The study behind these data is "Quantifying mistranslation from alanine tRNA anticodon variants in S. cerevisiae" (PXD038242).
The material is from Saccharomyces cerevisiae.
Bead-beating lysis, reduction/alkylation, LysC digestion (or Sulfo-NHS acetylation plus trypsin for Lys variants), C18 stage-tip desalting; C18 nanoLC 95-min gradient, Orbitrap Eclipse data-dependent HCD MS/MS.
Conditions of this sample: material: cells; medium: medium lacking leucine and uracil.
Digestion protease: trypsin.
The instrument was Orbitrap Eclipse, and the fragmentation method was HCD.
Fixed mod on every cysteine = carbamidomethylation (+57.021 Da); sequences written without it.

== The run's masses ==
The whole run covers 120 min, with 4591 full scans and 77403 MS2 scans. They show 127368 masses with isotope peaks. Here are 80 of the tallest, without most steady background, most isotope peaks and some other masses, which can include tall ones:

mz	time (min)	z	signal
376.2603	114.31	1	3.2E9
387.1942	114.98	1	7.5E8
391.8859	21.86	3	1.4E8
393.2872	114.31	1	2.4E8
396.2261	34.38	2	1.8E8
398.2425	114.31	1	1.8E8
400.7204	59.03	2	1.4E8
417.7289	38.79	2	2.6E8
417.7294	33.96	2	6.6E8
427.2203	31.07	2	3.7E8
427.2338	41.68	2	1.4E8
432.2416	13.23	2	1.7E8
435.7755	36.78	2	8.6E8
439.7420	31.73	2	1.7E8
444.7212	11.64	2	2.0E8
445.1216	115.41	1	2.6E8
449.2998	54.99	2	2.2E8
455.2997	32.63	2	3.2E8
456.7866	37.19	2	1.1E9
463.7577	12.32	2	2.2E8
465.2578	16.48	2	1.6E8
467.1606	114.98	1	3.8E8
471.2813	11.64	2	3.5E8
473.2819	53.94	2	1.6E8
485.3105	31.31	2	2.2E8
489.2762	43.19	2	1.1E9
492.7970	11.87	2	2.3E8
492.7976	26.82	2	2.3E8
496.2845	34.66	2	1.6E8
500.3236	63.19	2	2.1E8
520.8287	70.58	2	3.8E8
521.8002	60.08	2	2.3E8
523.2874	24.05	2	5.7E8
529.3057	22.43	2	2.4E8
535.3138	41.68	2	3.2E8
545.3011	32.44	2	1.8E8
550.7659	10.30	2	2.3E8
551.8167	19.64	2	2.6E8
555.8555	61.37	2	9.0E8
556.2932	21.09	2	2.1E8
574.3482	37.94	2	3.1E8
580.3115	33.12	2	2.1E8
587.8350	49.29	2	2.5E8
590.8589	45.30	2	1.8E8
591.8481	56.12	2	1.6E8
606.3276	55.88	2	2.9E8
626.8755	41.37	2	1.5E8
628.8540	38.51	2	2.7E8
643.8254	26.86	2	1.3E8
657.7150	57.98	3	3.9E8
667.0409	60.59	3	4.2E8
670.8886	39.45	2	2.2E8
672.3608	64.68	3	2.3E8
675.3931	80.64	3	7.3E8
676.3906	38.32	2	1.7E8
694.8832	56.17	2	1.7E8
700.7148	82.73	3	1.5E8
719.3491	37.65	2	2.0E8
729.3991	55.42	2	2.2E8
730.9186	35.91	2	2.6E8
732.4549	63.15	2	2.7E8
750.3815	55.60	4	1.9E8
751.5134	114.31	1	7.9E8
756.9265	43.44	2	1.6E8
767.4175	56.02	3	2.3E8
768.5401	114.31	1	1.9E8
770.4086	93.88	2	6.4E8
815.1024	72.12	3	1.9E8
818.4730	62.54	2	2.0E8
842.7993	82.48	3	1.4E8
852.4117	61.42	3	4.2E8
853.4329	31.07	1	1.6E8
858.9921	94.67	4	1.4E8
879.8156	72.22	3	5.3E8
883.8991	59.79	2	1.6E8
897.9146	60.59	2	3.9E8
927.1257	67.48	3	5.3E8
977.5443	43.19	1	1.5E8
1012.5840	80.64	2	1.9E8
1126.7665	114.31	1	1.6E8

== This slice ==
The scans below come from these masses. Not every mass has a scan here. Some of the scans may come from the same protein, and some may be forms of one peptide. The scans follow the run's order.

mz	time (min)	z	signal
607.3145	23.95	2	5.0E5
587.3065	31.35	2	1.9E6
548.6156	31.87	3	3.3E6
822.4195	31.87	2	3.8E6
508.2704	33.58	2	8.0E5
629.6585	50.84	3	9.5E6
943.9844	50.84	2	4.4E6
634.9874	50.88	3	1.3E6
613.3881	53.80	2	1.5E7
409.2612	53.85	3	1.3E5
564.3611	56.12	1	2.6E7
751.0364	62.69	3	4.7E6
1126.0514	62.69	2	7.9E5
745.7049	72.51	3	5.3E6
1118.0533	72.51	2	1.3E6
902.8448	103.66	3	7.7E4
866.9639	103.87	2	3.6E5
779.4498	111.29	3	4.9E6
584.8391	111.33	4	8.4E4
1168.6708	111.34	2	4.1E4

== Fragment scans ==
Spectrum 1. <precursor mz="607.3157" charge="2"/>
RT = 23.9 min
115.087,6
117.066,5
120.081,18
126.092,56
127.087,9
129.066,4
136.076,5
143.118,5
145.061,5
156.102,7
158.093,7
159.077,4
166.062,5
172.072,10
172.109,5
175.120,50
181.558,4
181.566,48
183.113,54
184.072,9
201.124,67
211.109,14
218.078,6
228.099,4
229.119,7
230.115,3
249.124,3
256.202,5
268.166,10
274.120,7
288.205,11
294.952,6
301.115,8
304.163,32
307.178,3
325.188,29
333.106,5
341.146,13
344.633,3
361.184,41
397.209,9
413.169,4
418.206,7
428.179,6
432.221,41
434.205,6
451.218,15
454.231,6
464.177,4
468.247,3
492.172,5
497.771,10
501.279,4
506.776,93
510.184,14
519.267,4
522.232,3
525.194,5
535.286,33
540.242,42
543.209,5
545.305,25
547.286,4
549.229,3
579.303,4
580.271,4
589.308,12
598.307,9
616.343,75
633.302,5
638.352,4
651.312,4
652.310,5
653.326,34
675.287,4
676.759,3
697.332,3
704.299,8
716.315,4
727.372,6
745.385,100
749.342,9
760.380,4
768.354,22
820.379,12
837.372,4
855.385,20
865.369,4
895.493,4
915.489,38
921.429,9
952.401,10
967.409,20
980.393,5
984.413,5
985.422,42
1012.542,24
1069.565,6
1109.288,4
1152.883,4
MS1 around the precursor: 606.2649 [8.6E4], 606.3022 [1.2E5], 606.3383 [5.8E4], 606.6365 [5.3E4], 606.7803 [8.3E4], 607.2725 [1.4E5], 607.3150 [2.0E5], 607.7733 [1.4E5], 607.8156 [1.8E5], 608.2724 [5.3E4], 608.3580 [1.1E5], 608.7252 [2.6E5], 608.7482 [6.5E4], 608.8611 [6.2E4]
Proposed peptide: GSGPK[Acetyl]EAIQER
Reliability: high
Other possibilities: none
Protein: Heat shock protein 60, mitochondrial (HSP60, P19882)
Interpreted peaks: 117.07 a2+ | 126.09 immonium K(ac)-NH3 | 143.12 immonium K(ac) | 145.06 b2+ | 158.09 y1-NH3+ | 175.12 y1+ | 184.07 b3-H2O+ | 304.16 y2+ | 325.19 int. GPK[Acetyl] | 397.21 int. PK[Acetyl]E | 432.22 y3+ | 454.23 int. GPK[Acetyl]E | 468.25 int. PK[Acetyl]EA | 497.77 y8-H2O++ | 506.78 y8++ | 535.29 y9++ | 545.31 y4+ | 580.27 b6-H2O+ | 598.31 parent-H2O++ | 616.34 y5+ | 651.31 b7-H2O+ | 727.37 y6-H2O+ | 745.39 y6+ | 915.49 y7+ | 1012.54 y8+ | 1069.57 y9+

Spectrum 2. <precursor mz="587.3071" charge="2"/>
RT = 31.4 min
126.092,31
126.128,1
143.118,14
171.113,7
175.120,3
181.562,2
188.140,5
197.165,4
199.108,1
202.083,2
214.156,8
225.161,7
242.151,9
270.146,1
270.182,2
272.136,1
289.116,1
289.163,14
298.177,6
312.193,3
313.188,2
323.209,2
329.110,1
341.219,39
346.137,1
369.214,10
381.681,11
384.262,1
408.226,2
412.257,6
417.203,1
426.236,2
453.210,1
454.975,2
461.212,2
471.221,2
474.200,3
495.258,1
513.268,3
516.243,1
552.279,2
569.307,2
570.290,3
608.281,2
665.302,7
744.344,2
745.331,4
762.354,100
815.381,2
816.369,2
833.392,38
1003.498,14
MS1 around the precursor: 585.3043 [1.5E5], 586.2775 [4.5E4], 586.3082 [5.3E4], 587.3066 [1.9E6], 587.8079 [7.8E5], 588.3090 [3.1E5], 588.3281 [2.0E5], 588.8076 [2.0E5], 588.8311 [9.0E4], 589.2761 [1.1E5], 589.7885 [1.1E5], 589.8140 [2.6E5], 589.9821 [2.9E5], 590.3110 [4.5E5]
Proposed peptide: AVK[Acetyl]APGFGDNR
Reliability: high
Other possibilities: none
Protein: Heat shock protein 60, mitochondrial (HSP60, P19882)
Interpreted peaks: 126.09 immonium K(ac)-NH3 | 143.12 a2+ | 171.11 b2+ | 175.12 y1+ | 214.16 int. K[Acetyl]A-CO | 242.15 int. K[Acetyl]A | 270.18 int. VK[Acetyl] | 272.14 y2-NH3+ | 289.16 y2+ | 323.21 b3-H2O+ | 341.22 b3+ | 381.68 y7++ | 384.26 a4+ | 412.26 b4+ | 417.20 y8++ | 461.21 y4+ | 474.20 int. PGFGD | 608.28 y5+ | 665.30 y6+ | 744.34 y7-H2O+ | 745.33 y7-NH3+ | 762.35 y7+ | 815.38 y8-H2O+ | 816.37 y8-NH3+ | 833.39 y8+ | 1003.50 y9+

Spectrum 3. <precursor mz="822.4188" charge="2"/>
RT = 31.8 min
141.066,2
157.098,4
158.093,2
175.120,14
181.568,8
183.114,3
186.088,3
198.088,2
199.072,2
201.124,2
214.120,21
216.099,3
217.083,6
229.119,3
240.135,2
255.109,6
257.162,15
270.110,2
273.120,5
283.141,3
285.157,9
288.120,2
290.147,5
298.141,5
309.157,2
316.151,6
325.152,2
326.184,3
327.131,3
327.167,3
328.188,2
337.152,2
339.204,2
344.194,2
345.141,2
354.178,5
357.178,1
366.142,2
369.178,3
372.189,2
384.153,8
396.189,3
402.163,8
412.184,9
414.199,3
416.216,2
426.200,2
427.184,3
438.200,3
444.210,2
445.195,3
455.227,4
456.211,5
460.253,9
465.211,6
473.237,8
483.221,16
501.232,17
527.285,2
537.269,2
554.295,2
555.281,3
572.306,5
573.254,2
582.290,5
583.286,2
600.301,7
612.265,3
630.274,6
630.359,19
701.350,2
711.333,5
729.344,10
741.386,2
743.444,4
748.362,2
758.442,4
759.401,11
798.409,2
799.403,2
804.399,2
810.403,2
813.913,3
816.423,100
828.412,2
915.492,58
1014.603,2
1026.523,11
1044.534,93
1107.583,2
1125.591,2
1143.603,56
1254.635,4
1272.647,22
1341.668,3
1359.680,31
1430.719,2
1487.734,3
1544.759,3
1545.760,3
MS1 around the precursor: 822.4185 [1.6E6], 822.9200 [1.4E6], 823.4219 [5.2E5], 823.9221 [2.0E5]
Proposed peptide: VGGASEVEVGEK[Acetyl]K[Acetyl]DR
Reliability: fairly high
Other possibilities: none
Protein: Heat shock protein 60, mitochondrial (HSP60, P19882)
Interpreted peaks: 157.10 b2+ | 158.09 y1-NH3+ | 175.12 y1+ | 186.09 int. GGA | 198.09 int. GAS-H2O | 199.07 int. SE-H2O | 201.12 int. EV-CO | 214.12 b3+ | 216.10 int. GAS | 217.08 int. SE | 229.12 int. EV | 257.16 a4+ | 270.11 int. ASE-H2O | 273.12 y2-NH3+ | 285.16 b4+ | 288.12 int. ASE | 290.15 y2+ | 298.14 int. SEV-H2O | 316.15 int. SEV | 328.19 int. VEV | 344.19 a5+ | 345.14 int. GASE | 354.18 b5-H2O+ | 357.18 int. GEK[Acetyl] | 372.19 b5+ | 445.20 int. SEVE | 460.25 y3+ | 473.24 a6+ | 483.22 b6-H2O+ | 501.23 b6+ | 527.29 int. GEK[Acetyl]K[Acetyl] | 572.31 y9++ | 582.29 b7-H2O+ | 600.30 b7+ | 630.36 y4+ | 701.35 a8+ | 711.33 b8-H2O+ | 729.34 b8+ | 741.39 y5-H2O+ | 759.40 y5+ | 798.41 y6-H2O+ | 799.40 y6-NH3+ | 810.40 b9-H2O+ | 813.91 parent-NH3++ | 816.42 y6+ | 828.41 b9+ | 915.49 y7+ | 1026.52 y8-H2O+ | 1044.53 y8+ | 1125.59 y9-H2O+ | 1143.60 y9+ | 1254.64 y10-H2O+ | 1272.65 y10+ | 1341.67 y11-H2O+ | 1359.68 y11+ | 1430.72 y12+ | 1487.73 y13+ | 1544.76 y14+ | 1545.76 y14+ isotope

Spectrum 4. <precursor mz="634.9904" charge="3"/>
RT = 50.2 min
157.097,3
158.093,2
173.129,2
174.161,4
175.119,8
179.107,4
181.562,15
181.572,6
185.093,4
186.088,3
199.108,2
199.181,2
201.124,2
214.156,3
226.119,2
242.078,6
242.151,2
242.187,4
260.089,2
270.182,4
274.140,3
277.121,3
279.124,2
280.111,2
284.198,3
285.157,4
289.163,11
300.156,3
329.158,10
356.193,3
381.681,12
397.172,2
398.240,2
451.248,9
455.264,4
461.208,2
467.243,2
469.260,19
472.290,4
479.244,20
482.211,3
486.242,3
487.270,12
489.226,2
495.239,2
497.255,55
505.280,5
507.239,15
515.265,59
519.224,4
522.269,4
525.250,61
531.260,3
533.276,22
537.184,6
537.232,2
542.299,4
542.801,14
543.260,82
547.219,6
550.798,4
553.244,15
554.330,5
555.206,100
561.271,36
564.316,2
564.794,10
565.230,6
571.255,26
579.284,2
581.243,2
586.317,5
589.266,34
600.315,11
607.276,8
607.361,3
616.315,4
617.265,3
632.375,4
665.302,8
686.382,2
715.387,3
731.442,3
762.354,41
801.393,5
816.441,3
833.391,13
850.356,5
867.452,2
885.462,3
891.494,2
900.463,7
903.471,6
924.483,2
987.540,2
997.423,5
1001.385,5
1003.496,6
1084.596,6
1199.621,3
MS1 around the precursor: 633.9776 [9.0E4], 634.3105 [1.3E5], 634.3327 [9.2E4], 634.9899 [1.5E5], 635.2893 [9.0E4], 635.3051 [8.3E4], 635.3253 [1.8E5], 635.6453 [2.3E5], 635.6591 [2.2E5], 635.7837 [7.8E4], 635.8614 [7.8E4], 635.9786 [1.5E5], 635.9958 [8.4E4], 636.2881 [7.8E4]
Proposed peptide: GQVKVCAVK[Succinyl]APGFGDNR
Reliability: very low
Other possibilities: GQVK[Succinyl]VCAVKAPGFGDNR, very low
Protein: Heat shock protein 60, mitochondrial (HSP60, P19882), if the peptide is right
Interpreted peaks for the first candidate: 158.09 a2+ | 175.12 y1+ | 186.09 b2+ | 285.16 b3+ | 289.16 y2+ | 381.68 y7++ | 461.21 y4+ | 531.26 y9++ | 616.32 y11++ | 665.30 y6+ | 762.35 y7+ | 801.39 y14-NH3++ | 833.39 y8+

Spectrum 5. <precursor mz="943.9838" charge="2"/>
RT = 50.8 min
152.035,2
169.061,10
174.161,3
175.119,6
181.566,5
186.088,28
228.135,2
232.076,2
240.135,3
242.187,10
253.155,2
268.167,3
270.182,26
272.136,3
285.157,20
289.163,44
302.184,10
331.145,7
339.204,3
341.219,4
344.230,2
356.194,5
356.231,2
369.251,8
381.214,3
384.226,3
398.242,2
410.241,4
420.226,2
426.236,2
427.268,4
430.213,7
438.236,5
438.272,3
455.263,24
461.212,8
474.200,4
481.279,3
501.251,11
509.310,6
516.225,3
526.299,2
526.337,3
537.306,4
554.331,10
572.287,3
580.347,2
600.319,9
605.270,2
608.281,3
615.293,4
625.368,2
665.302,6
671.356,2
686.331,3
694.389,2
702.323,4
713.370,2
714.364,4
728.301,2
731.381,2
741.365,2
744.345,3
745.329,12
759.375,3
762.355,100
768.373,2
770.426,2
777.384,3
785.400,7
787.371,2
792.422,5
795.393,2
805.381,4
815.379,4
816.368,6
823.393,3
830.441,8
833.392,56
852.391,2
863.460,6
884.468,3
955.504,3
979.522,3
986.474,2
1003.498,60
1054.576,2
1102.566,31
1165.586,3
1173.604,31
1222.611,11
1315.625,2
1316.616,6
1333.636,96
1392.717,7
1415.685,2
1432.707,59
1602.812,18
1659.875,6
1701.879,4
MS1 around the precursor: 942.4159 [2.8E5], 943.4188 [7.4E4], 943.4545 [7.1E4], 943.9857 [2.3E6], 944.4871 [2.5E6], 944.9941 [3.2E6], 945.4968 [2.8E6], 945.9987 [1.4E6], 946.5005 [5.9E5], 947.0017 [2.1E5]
Compared with scan 2, the neutral mass is about 713.35 Da heavier. Shared peaks include that scan's y1+, y2+, y4+, y5+, y6+, y7+, y8+ and y9+. Shifted by that mass: scan 2's b2+ to 884.47 (b8+ here), b3+ to 1054.58 (b9+ here).
Proposed peptide: GQVK[Acetyl]VCAVK[Acetyl]APGFGDNR
Reliability: fairly high
Other possibilities: none
Protein: Heat shock protein 60, mitochondrial (HSP60, P19882)
Interpreted peaks: 169.06 b2-NH3+ | 175.12 y1+ | 186.09 b2+ | 228.14 int. QV | 232.08 int. CA | 242.19 int. VK[Acetyl]-CO | 270.18 int. VK[Acetyl] | 272.14 y2-NH3+ | 285.16 b3+ | 289.16 y2+ | 331.15 int. VCA | 339.20 int. K[Acetyl]AP | 341.22 int. AVK[Acetyl] | 369.25 int. VK[Acetyl]V | 398.24 int. QVK[Acetyl] | 427.27 a4+ | 430.21 int. K[Acetyl]VC | 438.24 b4-NH3+ | 438.27 int. VK[Acetyl]AP | 455.26 b4+ | 461.21 y4+ | 474.20 int. PGFGD | 501.25 int. K[Acetyl]VCA | 526.34 a5+ | 537.31 b5-NH3+ | 554.33 b5+ | 608.28 y5+ | 665.30 y6+ | 714.36 b6+ | 744.35 y7-H2O+ | 745.33 y7-NH3+ | 762.36 y7+ | 768.37 b7-NH3+ | 785.40 b7+ | 815.38 y8-H2O+ | 816.37 y8-NH3+ | 833.39 y8+ | 884.47 b8+ | 986.47 y9-NH3+ | 1003.50 y9+ | 1054.58 b9+ | 1102.57 y10+ | 1173.60 y11+ | 1315.63 y12-H2O+ | 1316.62 y12-NH3+ | 1333.64 y12+ | 1415.69 y13-NH3+ | 1432.71 y13+ | 1602.81 y14+ | 1701.88 y15+

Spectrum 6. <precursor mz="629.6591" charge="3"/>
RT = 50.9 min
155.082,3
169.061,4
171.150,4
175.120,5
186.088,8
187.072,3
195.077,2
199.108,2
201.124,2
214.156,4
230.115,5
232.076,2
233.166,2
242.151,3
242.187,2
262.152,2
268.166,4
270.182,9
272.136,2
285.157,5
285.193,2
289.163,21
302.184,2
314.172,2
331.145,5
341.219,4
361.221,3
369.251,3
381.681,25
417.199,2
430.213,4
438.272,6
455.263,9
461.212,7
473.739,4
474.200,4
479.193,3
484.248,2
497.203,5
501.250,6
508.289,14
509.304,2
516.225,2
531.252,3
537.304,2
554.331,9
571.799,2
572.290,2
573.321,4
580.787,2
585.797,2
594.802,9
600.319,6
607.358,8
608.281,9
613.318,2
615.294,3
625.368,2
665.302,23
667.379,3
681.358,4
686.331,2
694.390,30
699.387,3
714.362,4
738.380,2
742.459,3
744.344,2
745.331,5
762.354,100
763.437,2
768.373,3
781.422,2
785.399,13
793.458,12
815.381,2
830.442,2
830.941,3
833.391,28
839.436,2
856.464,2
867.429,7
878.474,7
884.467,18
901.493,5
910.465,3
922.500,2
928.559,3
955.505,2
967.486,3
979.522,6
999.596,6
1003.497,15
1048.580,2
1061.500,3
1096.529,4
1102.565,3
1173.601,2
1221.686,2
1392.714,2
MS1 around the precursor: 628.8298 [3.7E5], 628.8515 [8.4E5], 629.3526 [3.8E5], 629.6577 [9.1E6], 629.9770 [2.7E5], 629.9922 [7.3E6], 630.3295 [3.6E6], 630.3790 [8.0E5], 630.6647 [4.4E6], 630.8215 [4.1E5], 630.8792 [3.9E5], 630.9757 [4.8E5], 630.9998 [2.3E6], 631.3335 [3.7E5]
Same neutral mass as scan 5, in a different charge state and at about the same time. Recurring here: that scan's y4+, y5+, y6+, y7+, y8+, y9+, y10+ and y11+.
Proposed peptide: GQVK[Acetyl]VCAVK[Acetyl]APGFGDNR
Reliability: fairly high
Other possibilities: none
Protein: Heat shock protein 60, mitochondrial (HSP60, P19882)
Interpreted peaks: 155.08 int. PG | 169.06 b2-NH3+ | 175.12 y1+ | 186.09 b2+ | 214.16 int. K[Acetyl]A-CO | 232.08 int. CA | 242.15 int. K[Acetyl]A | 242.19 int. VK[Acetyl]-CO | 270.18 int. VK[Acetyl] | 272.14 y2-NH3+ | 285.16 b3+ | 289.16 y2+ | 331.15 int. VCA | 341.22 int. AVK[Acetyl] | 369.25 int. VK[Acetyl]V | 381.68 y7++ | 417.20 y8++ | 430.21 int. K[Acetyl]VC | 438.27 int. VK[Acetyl]AP | 455.26 b4+ | 461.21 y4+ | 474.20 int. PGFGD | 501.25 int. K[Acetyl]VCA | 537.30 b5-NH3+ | 554.33 b5+ | 608.28 y5+ | 665.30 y6+ | 714.36 b6+ | 744.34 y7-H2O+ | 745.33 y7-NH3+ | 762.35 y7+ | 768.37 b7-NH3+ | 785.40 b7+ | 815.38 y8-H2O+ | 833.39 y8+ | 884.47 b8+ | 1003.50 y9+ | 1102.57 y10+ | 1173.60 y11+

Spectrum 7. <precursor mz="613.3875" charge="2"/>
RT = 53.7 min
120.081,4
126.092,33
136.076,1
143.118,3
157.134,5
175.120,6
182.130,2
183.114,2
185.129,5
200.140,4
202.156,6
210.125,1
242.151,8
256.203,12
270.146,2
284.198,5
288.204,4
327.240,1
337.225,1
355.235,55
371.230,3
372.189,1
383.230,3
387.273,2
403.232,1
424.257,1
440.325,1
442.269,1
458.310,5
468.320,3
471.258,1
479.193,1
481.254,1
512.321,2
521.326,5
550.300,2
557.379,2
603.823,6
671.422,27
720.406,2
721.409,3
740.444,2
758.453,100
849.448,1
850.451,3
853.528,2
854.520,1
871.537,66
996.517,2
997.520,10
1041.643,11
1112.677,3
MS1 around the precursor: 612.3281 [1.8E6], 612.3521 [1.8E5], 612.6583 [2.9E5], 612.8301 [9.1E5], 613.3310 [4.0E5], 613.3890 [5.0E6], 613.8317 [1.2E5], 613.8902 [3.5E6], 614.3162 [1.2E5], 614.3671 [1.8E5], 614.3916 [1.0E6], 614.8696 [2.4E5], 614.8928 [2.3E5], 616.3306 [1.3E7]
Proposed peptide: LAK[Acetyl]LSGGVAVIR
Reliability: high
Other possibilities: none
Protein: Heat shock protein 60, mitochondrial (HSP60, P19882)
Interpreted peaks: 126.09 immonium K(ac)-NH3 | 143.12 immonium K(ac) | 157.13 a2+ | 175.12 y1+ | 185.13 b2+ | 242.15 int. AK[Acetyl] | 256.20 int. K[Acetyl]L-CO | 284.20 int. K[Acetyl]L | 288.20 y2+ | 327.24 a3+ | 337.23 b3-H2O+ | 355.24 b3+ | 371.23 int. K[Acetyl]LS | 387.27 y3+ | 440.33 a4+ | 442.27 int. AK[Acetyl]LS | 458.31 y4+ | 468.32 b4+ | 512.32 y10-H2O++ | 521.33 y10++ | 557.38 y5+ | 671.42 y7+ | 740.44 y8-H2O+ | 758.45 y8+ | 853.53 y9-H2O+ | 854.52 y9-NH3+ | 871.54 y9+ | 1041.64 y10+ | 1112.68 y11+

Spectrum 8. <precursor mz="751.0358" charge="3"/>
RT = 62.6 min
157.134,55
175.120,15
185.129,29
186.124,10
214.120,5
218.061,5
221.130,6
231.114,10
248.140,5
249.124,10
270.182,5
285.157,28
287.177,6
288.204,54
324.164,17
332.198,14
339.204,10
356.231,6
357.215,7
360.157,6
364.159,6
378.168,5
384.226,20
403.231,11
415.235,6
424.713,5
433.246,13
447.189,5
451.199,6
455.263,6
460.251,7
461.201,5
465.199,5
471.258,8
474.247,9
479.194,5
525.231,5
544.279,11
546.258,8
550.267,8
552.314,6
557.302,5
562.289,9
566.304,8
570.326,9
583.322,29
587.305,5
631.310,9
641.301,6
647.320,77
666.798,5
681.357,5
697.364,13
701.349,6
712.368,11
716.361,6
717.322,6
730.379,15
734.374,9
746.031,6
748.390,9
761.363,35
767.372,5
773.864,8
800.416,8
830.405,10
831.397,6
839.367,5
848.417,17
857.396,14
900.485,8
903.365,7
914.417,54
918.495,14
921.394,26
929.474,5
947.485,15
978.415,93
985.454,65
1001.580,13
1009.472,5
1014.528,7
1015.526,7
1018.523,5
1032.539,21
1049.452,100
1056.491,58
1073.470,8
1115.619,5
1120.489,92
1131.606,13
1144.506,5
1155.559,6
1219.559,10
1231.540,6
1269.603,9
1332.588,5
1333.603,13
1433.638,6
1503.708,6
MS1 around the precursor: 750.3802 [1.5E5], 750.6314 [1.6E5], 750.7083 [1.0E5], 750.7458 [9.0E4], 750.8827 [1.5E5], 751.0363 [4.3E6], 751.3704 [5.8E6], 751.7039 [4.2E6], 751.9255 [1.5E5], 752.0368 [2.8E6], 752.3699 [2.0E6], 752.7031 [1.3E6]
Proposed peptide: AIFTESVK[Acetyl]NVAAGCNPM[Oxidation]DLR
Reliability: high
Other possibilities: none
Protein: Heat shock protein 60, mitochondrial (HSP60, P19882)
Interpreted peaks: 157.13 a2+ | 175.12 y1+ | 185.13 b2+ | 186.12 int. NV-CO | 214.12 int. NV | 218.06 int. GC | 221.13 int. FT-CO | 231.11 int. FT-H2O | 249.12 int. FT | 270.18 int. VK[Acetyl] | 285.16 int. K[Acetyl]N | 288.20 y2+ | 324.16 y5++ | 332.20 b3+ | 339.20 int. SVK[Acetyl]-H2O | 357.22 int. SVK[Acetyl] | 360.16 int. FTE-H2O | 378.17 int. FTE | 384.23 int. VK[Acetyl]N | 403.23 y3+ | 415.24 b4-H2O+ | 433.25 b4+ | 455.26 int. K[Acetyl]NVA | 461.20 y7++ | 465.20 int. FTES | 471.26 int. SVK[Acetyl]N | 525.23 y9++ | 544.28 b5-H2O+ | 550.27 y4+ | 557.30 b10-H2O++ | 562.29 b5+ | 566.30 b10++ | 583.32 y5-CH4SO+ | 631.31 b6-H2O+ | 647.32 y5+ | 697.36 y6-CH4SO+ | 730.38 b7-H2O+ | 748.39 b7+ | 761.36 y6+ | 857.40 y7-CH4SO+ | 900.49 b8-H2O+ | 914.42 y8-CH4SO+ | 918.50 b8+ | 921.39 y7+ | 978.42 y8+ | 985.45 y9-CH4SO+ | 1014.53 b9-H2O+ | 1015.53 b9-H2O+ isotope | 1032.54 b9+ | 1049.45 y9+ | 1056.49 y10-CH4SO+ | 1120.49 y10+ | 1131.61 b10+ | 1155.56 y11-CH4SO+ | 1219.56 y11+ | 1269.60 y12-CH4SO+ | 1333.60 y12+ | 1503.71 y13+

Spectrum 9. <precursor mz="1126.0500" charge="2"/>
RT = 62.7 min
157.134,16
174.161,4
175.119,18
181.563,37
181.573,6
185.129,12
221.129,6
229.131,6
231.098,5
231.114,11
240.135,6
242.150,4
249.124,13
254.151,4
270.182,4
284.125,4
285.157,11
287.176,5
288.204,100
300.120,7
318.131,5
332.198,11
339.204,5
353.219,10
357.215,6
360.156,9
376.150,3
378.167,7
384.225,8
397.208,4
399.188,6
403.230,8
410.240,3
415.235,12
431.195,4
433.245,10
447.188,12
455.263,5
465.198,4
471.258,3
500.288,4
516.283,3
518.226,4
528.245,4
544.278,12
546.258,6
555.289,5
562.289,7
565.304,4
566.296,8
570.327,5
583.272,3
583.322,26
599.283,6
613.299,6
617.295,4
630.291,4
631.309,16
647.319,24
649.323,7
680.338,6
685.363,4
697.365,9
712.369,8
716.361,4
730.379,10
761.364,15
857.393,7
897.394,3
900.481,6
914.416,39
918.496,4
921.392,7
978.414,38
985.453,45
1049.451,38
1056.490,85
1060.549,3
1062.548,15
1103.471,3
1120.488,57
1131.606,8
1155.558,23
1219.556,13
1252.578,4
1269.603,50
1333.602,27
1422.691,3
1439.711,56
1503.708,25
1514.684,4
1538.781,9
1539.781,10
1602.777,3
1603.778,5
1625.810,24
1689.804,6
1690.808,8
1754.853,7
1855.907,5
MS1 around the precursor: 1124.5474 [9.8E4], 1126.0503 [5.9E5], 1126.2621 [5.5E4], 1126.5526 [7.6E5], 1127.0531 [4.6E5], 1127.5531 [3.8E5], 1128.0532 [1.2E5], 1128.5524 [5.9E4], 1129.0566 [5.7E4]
Same neutral mass as scan 8, in a different charge state and at about the same time. Recurring here: that scan's y6+, y7+, y8+, y9+, y10+, y11+, y12+ and y13+.
Proposed peptide: AIFTESVK[Acetyl]NVAAGCNPM[Oxidation]DLR
Reliability: high
Other possibilities: none
Protein: Heat shock protein 60, mitochondrial (HSP60, P19882)
Interpreted peaks: 157.13 a2+ | 175.12 y1+ | 185.13 b2+ | 221.13 int. FT-CO | 231.10 int. TE | 231.11 int. FT-H2O | 242.15 int. VAA | 249.12 int. FT | 270.18 int. VK[Acetyl] | 285.16 int. K[Acetyl]N | 288.20 y2+ | 300.12 int. TES-H2O | 318.13 int. TES | 332.20 b3+ | 339.20 int. SVK[Acetyl]-H2O | 357.22 int. SVK[Acetyl] | 360.16 int. FTE-H2O | 378.17 int. FTE | 384.23 int. VK[Acetyl]N | 403.23 y3+ | 415.24 b4-H2O+ | 433.25 b4+ | 455.26 int. K[Acetyl]NVA | 465.20 int. FTES | 471.26 int. SVK[Acetyl]N | 544.28 b5-H2O+ | 562.29 b5+ | 583.32 y5-CH4SO+ | 630.29 y5-NH3+ | 631.31 b6-H2O+ | 647.32 y5+ | 649.32 b6+ | 697.37 y6-CH4SO+ | 730.38 b7-H2O+ | 761.36 y6+ | 857.39 y7-CH4SO+ | 900.48 b8-H2O+ | 914.42 y8-CH4SO+ | 918.50 b8+ | 921.39 y7+ | 978.41 y8+ | 985.45 y9-CH4SO+ | 1049.45 y9+ | 1056.49 y10-CH4SO+ | 1103.47 y10-NH3+ | 1120.49 y10+ | 1131.61 b10+ | 1155.56 y11-CH4SO+ | 1219.56 y11+ | 1269.60 y12-CH4SO+ | 1333.60 y12+ | 1439.71 y13-CH4SO+ | 1503.71 y13+ | 1538.78 y14-CH4SO+ | 1539.78 y14-CH4SO+ isotope | 1602.78 y14+ | 1603.78 y14+ isotope | 1625.81 y15-CH4SO+ | 1689.80 y15+ | 1690.81 y15+ isotope | 1754.85 y16-CH4SO+ | 1855.91 y17-CH4SO+

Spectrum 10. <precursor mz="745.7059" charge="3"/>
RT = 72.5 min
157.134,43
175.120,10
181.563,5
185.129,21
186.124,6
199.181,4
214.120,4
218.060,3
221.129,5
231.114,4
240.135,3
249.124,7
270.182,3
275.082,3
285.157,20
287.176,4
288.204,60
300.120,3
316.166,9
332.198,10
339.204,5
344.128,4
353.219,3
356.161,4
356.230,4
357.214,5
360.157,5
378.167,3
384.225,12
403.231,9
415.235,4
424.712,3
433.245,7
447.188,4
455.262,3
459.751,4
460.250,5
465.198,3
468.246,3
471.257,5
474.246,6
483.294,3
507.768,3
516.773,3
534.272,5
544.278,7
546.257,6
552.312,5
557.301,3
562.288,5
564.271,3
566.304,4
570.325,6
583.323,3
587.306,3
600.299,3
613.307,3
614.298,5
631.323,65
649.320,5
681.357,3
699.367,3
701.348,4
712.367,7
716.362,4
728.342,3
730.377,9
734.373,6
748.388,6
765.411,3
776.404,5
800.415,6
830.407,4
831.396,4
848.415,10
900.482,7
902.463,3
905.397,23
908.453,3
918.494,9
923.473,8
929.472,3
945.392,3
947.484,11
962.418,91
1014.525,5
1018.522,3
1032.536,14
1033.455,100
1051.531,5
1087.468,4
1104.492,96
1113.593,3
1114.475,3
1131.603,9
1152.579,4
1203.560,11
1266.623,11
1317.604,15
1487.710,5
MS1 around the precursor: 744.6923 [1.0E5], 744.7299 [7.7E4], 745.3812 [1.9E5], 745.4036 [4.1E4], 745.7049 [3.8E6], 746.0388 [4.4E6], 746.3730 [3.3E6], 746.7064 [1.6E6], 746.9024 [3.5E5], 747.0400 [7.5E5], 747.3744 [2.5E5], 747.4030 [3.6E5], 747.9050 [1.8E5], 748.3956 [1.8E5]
Compared with scan 9, the neutral mass is about 15.99 Da lighter. The peaks in common include that scan's b4+, b5+, b6+, b8+, b10+, y1+, y2+ and y3+. Moved by the same mass: that scan's y5+ to 631.32, y7+ to 905.40, y8+ to 962.42, y9+ to 1033.46, y10+ to 1104.49.
Proposed peptide: AIFTESVK[Acetyl]NVAAGCNPMDLR
Reliability: high
Other possibilities: none
Protein: Heat shock protein 60, mitochondrial (HSP60, P19882)
Interpreted peaks: 157.13 a2+ | 175.12 y1+ | 185.13 b2+ | 186.12 int. NV-CO | 214.12 int. NV | 218.06 int. GC | 221.13 int. FT-CO | 231.11 int. FT-H2O | 249.12 int. FT | 270.18 int. VK[Acetyl] | 275.08 int. CN | 285.16 int. K[Acetyl]N | 288.20 y2+ | 316.17 y5++ | 332.20 b3+ | 339.20 int. SVK[Acetyl]-H2O | 344.13 int. PMD | 357.21 int. SVK[Acetyl] | 360.16 int. MDL | 378.17 int. FTE | 384.23 int. VK[Acetyl]N | 403.23 y3+ | 415.24 b4-H2O+ | 433.25 b4+ | 455.26 int. K[Acetyl]NVA | 459.75 b8++ | 465.20 int. FTES | 471.26 int. SVK[Acetyl]N | 483.29 int. VK[Acetyl]NV | 507.77 b9-H2O++ | 516.77 b9++ | 534.27 y4+ | 544.28 b5-H2O+ | 557.30 b10-H2O++ | 562.29 b5+ | 566.30 b10++ | 613.31 y5-H2O+ | 614.30 y5-NH3+ | 631.32 y5+ | 649.32 b6+ | 728.34 y6-NH3+ | 730.38 b7-H2O+ | 748.39 b7+ | 900.48 b8-H2O+ | 905.40 y7+ | 918.49 b8+ | 945.39 y8-NH3+ | 962.42 y8+ | 1014.53 b9-H2O+ | 1032.54 b9+ | 1033.46 y9+ | 1087.47 y10-NH3+ | 1104.49 y10+ | 1113.59 b10-H2O+ | 1131.60 b10+ | 1203.56 y11+ | 1317.60 y12+ | 1487.71 y13+

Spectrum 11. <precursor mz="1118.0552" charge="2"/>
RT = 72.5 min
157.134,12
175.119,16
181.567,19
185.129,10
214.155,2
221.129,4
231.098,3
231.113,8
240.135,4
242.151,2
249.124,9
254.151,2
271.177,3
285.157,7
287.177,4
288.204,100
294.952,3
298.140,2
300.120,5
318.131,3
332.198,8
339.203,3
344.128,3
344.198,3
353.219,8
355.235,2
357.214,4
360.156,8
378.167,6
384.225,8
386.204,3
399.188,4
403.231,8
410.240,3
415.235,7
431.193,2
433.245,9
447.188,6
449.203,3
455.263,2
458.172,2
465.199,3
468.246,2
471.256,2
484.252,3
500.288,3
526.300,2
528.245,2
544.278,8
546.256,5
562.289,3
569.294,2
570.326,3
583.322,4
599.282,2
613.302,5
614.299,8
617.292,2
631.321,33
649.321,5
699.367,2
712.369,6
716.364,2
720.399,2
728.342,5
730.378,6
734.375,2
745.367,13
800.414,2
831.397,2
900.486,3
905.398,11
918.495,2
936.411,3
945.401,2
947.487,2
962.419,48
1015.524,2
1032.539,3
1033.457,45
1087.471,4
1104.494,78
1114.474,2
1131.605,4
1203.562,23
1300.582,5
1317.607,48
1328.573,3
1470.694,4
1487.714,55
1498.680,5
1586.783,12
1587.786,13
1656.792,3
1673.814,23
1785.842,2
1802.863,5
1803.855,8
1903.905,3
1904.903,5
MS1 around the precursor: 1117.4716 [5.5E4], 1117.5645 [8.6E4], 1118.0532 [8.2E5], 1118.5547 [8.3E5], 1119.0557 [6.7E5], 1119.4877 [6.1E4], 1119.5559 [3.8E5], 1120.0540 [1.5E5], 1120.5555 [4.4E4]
Same neutral mass as scan 10, in a different charge state and at about the same time. Recurring here: scan 10's y5+, y7+, y8+, y9+, y10+, y11+, y12+ and y13+.
Proposed peptide: AIFTESVK[Acetyl]NVAAGCNPMDLR
Reliability: high
Other possibilities: none
Protein: Heat shock protein 60, mitochondrial (HSP60, P19882)
Interpreted peaks: 157.13 a2+ | 175.12 y1+ | 185.13 b2+ | 221.13 int. FT-CO | 231.10 int. TE | 231.11 int. FT-H2O | 242.15 int. VAA | 249.12 int. FT | 271.18 y2-NH3+ | 285.16 int. K[Acetyl]N | 288.20 y2+ | 300.12 int. TES-H2O | 318.13 int. TES | 332.20 b3+ | 339.20 int. SVK[Acetyl]-H2O | 344.13 int. PMD | 357.21 int. SVK[Acetyl] | 360.16 int. FTE-H2O | 378.17 int. FTE | 384.23 int. VK[Acetyl]N | 386.20 y3-NH3+ | 403.23 y3+ | 415.24 b4-H2O+ | 433.25 b4+ | 455.26 int. K[Acetyl]NVA | 458.17 int. NPMD | 465.20 int. FTES | 471.26 int. SVK[Acetyl]N | 544.28 b5-H2O+ | 562.29 b5+ | 614.30 y5-NH3+ | 631.32 y5+ | 649.32 b6+ | 728.34 y6-NH3+ | 730.38 b7-H2O+ | 745.37 y6+ | 900.49 b8-H2O+ | 905.40 y7+ | 918.50 b8+ | 945.40 y8-NH3+ | 962.42 y8+ | 1032.54 b9+ | 1033.46 y9+ | 1087.47 y10-NH3+ | 1104.49 y10+ | 1131.61 b10+ | 1203.56 y11+ | 1300.58 y12-NH3+ | 1317.61 y12+ | 1470.69 y13-NH3+ | 1487.71 y13+ | 1586.78 y14+ | 1587.79 y14+ isotope | 1656.79 y15-NH3+ | 1673.81 y15+ | 1785.84 y16-NH3+ | 1802.86 y16+ | 1803.86 y16+ isotope | 1903.91 y17+ | 1904.90 y17+ isotope

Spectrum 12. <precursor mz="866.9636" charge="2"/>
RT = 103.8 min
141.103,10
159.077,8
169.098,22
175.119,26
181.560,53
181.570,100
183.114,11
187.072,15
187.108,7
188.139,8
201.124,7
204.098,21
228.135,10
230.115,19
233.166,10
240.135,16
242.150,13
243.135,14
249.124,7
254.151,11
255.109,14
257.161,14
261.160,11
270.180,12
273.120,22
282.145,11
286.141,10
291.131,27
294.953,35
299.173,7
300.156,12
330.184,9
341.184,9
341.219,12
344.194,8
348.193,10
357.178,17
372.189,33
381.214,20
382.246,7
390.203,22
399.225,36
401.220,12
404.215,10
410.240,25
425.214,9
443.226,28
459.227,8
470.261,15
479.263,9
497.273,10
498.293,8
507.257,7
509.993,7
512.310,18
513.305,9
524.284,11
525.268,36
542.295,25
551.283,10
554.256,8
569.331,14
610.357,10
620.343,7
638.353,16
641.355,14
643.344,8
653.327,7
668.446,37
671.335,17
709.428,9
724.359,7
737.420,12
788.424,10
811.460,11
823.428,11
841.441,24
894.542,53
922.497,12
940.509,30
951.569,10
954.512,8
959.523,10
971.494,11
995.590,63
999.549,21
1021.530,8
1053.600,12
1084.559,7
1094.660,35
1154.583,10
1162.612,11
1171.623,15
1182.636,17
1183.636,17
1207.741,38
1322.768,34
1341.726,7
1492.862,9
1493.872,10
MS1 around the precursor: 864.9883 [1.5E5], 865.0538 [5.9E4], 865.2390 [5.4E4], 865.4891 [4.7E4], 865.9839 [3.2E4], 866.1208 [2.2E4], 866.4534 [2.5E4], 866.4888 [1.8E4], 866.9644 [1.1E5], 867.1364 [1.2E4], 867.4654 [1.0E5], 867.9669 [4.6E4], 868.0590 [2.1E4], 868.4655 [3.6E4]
Proposed peptide: GSQVAVEK[Acetyl]VIEFLSAN
Reliability: high
Other possibilities: none
Protein: Heat shock protein 60, mitochondrial (HSP60, P19882)
Interpreted peaks: 187.07 y2-NH3+ | 204.10 y2+ | 255.11 b3-H2O+ | 270.18 int. VAV | 273.12 b3+ | 282.15 int. AVE-H2O | 291.13 y3+ | 299.17 int. QVA | 300.16 int. AVE | 330.18 int. FLS-H2O | 344.19 a4+ | 348.19 int. FLS | 372.19 b4+ | 381.21 int. VEK[Acetyl]-H2O | 390.20 int. IEF | 399.23 int. VEK[Acetyl] | 404.22 y4+ | 425.21 b5-H2O+ | 443.23 b5+ | 470.26 int. AVEK[Acetyl] | 498.29 int. VEK[Acetyl]V | 512.31 int. EK[Acetyl]VI | 524.28 b6-H2O+ | 525.27 b6-NH3+ | 542.30 b6+ | 551.28 y5+ | 643.34 a7+ | 653.33 b7-H2O+ | 671.34 b7+ | 823.43 b8-H2O+ | 841.44 b8+ | 922.50 b9-H2O+ | 940.51 b9+ | 1053.60 b10+ | 1182.64 b11+ | 1183.64 b11+ isotope

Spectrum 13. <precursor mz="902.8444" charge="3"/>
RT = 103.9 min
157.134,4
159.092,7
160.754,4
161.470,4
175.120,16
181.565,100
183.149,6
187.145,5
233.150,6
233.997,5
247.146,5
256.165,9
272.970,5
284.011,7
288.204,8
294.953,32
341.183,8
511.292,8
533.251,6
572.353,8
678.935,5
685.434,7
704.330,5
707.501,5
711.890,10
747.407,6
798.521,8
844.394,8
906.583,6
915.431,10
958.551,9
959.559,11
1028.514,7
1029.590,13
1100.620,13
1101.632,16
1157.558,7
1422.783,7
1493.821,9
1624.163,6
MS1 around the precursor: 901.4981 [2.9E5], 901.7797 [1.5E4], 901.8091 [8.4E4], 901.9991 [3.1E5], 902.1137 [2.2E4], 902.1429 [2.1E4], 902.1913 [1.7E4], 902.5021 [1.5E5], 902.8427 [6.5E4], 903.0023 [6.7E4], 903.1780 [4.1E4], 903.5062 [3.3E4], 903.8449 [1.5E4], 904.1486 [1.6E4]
Proposed peptide: RPLLIIAEDVDGEALAACILNK[Acetyl]LR as its M+1 isotope
Reliability: fairly high
Other possibilities: none
Protein: Heat shock protein 60, mitochondrial (HSP60, P19882)
Interpreted peaks: 175.12 y1+ | 256.17 int. ALA | 288.20 y2+ | 572.35 y4+ | 685.43 y5+ | 798.52 y6+ | 906.58 b8+ | 958.55 y7+ | 959.56 y7+ isotope | 1029.59 y8+ | 1100.62 y9+ | 1101.63 y9+ isotope

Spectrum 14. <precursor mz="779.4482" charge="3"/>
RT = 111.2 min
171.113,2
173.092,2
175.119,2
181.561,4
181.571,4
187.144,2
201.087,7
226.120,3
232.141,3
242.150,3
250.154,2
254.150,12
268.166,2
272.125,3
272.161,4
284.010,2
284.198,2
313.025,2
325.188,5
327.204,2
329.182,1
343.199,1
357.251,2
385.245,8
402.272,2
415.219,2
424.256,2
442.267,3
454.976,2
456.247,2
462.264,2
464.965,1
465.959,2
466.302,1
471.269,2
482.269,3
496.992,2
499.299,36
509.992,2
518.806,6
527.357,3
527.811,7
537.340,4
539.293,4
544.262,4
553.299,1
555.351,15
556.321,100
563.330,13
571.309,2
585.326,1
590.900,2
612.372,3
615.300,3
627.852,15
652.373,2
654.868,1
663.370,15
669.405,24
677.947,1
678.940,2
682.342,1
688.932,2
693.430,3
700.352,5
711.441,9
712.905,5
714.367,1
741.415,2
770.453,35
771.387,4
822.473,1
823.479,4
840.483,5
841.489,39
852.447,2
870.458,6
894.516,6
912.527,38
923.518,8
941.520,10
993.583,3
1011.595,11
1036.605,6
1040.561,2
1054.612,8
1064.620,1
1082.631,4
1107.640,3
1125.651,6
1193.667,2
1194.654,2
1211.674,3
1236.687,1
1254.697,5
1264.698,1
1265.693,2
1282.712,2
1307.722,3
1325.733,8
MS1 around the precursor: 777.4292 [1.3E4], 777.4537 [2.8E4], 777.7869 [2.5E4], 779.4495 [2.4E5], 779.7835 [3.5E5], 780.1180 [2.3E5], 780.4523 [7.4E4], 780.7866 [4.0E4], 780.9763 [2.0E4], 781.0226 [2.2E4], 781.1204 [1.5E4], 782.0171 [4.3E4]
Proposed peptide: ASLLK[Acetyl]GVETLAEAVAATLGPK[Acetyl]GR
Reliability: fairly high
Other possibilities: none
Protein: Heat shock protein 60, mitochondrial (HSP60, P19882)
Interpreted peaks: 171.11 int. AV | 173.09 int. AT | 175.12 y1+ | 201.09 int. AE | 232.14 y2+ | 242.15 int. AVA | 250.15 y4++ | 254.15 b3-H2O+ | 268.17 int. PK[Acetyl] | 272.13 int. AEA | 272.16 b3+ | 284.20 int. LK[Acetyl] | 325.19 int. GPK[Acetyl] | 327.20 int. K[Acetyl]GV | 343.20 int. VAAT | 357.25 a4+ | 385.25 b4+ | 415.22 int. ETLA | 456.25 int. K[Acetyl]GVE | 462.26 b9-H2O++ | 471.27 b9++ | 482.27 y4-NH3+ | 499.30 y4+ | 518.81 b10-H2O++ | 527.36 a5+ | 527.81 b10++ | 537.34 b5-H2O+ | 539.29 y5-NH3+ | 555.35 b5+ | 556.32 y5+ | 563.33 b11++ | 612.37 b6+ | 627.85 b12++ | 652.37 y6-NH3+ | 663.37 b13++ | 669.41 y6+ | 693.43 b7-H2O+ | 711.44 b7+ | 712.91 b14++ | 770.45 y7+ | 822.47 b8-H2O+ | 823.48 y8-H2O+ | 840.48 b8+ | 841.49 y8+ | 894.52 y9-H2O+ | 912.53 y9+ | 923.52 b9-H2O+ | 993.58 y10-H2O+ | 1011.60 y10+ | 1036.61 b10-H2O+ | 1054.61 b10+ | 1064.62 y11-H2O+ | 1082.63 y11+ | 1107.64 b11-H2O+ | 1125.65 b11+ | 1193.67 y12-H2O+ | 1194.65 y12-NH3+ | 1211.67 y12+ | 1236.69 b12-H2O+ | 1254.70 b12+ | 1264.70 y13-H2O+ | 1265.69 y13-NH3+ | 1282.71 y13+ | 1307.72 b13-H2O+ | 1325.73 b13+

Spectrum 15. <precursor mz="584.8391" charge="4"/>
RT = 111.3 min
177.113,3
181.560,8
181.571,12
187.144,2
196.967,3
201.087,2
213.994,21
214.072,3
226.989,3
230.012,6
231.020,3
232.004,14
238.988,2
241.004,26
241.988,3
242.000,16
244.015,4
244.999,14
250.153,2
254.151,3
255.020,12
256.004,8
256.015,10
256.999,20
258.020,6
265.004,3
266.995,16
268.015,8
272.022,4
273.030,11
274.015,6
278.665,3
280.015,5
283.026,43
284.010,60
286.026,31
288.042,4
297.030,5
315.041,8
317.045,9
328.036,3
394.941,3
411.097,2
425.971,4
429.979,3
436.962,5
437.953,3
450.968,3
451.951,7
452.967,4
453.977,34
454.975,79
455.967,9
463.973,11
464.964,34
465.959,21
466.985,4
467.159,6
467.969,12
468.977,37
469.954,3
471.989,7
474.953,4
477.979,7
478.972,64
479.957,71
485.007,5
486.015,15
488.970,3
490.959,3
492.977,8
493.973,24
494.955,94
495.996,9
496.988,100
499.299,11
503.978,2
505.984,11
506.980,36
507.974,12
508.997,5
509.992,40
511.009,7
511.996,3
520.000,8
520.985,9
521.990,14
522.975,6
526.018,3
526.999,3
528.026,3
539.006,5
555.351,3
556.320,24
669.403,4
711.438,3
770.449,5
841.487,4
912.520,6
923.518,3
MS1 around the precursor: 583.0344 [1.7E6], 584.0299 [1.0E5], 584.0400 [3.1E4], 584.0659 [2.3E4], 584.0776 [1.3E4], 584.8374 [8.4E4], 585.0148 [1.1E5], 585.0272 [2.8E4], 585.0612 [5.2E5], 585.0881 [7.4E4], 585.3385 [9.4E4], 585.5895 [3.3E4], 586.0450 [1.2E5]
Proposed peptide: ASLLK[Acetyl]GVETLAEAVAATLGPK[Acetyl]GR
Reliability: low
Other possibilities: none
Protein: Heat shock protein 60, mitochondrial (HSP60, P19882), if the peptide is right
Interpreted peaks: 250.15 y4++ | 254.15 b3-H2O+ | 278.67 y5++ | 499.30 y4+ | 555.35 b5+ | 556.32 y5+ | 669.40 y6+ | 711.44 b7+ | 770.45 y7+ | 841.49 y8+ | 912.52 y9+ | 923.52 b9-H2O+

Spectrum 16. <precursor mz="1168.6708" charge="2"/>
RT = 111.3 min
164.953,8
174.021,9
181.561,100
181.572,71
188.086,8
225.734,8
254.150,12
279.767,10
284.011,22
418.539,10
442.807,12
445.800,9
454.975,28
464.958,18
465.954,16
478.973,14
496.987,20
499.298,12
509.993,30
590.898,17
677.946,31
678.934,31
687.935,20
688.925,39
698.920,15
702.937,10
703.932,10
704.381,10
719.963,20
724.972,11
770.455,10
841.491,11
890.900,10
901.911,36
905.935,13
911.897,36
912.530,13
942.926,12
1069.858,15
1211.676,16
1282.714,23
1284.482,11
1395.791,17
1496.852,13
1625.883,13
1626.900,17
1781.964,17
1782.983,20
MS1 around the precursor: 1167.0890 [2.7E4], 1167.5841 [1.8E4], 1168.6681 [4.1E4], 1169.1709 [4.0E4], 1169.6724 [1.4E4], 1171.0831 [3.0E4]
Proposed peptide: ASLLK[Acetyl]GVETLAEAVAATLGPK[Acetyl]GR
Reliability: low
Other possibilities: none
Protein: Heat shock protein 60, mitochondrial (HSP60, P19882), if the peptide is right
Interpreted peaks: 254.15 b3-H2O+ | 499.30 y4+ | 704.38 b14-NH3++ | 770.46 y7+ | 841.49 y8+ | 912.53 y9+ | 1211.68 y12+ | 1282.71 y13+ | 1395.79 y14+ | 1496.85 y15+ | 1625.88 y16+ | 1626.90 y16+ isotope | 1781.96 y18+

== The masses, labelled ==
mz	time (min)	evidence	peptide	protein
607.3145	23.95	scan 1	GSGPK[Acetyl]EAIQER	HSP60
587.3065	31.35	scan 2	AVK[Acetyl]APGFGDNR	HSP60
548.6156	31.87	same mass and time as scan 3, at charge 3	VGGASEVEVGEK[Acetyl]K[Acetyl]DR	HSP60
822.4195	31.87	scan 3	VGGASEVEVGEK[Acetyl]K[Acetyl]DR	HSP60
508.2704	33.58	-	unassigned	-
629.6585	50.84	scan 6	GQVK[Acetyl]VCAVK[Acetyl]APGFGDNR	HSP60
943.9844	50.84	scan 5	GQVK[Acetyl]VCAVK[Acetyl]APGFGDNR	HSP60
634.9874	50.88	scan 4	GQVKVCAVK[Succinyl]APGFGDNR (only a guess)	HSP60, if the peptide is right
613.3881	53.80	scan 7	LAK[Acetyl]LSGGVAVIR	HSP60
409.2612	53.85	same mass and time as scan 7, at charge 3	LAK[Acetyl]LSGGVAVIR	HSP60
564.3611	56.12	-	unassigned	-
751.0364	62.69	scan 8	AIFTESVK[Acetyl]NVAAGCNPM[Oxidation]DLR	HSP60
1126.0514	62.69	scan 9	AIFTESVK[Acetyl]NVAAGCNPM[Oxidation]DLR	HSP60
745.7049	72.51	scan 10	AIFTESVK[Acetyl]NVAAGCNPMDLR	HSP60
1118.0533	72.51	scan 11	AIFTESVK[Acetyl]NVAAGCNPMDLR	HSP60
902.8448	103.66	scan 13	RPLLIIAEDVDGEALAACILNK[Acetyl]LR as its M+1 isotope	HSP60
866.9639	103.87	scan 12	GSQVAVEK[Acetyl]VIEFLSAN	HSP60
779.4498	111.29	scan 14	ASLLK[Acetyl]GVETLAEAVAATLGPK[Acetyl]GR	HSP60
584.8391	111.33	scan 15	ASLLK[Acetyl]GVETLAEAVAATLGPK[Acetyl]GR (only a guess)	HSP60, if the peptide is right
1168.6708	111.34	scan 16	ASLLK[Acetyl]GVETLAEAVAATLGPK[Acetyl]GR (only a guess)	HSP60, if the peptide is right

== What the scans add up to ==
- Scans 1, 2, 3, 5, 6, 7, 8, 9, 10, 11, 12, 13 and 14: 9 peptides of Heat shock protein 60, mitochondrial (HSP60, P19882). These scans cover residues 35-57, 119-138, 140-155, 266-306, 356-366 and 391-417 of its 572 residues. Scans 4, 15 and 16 may belong here too.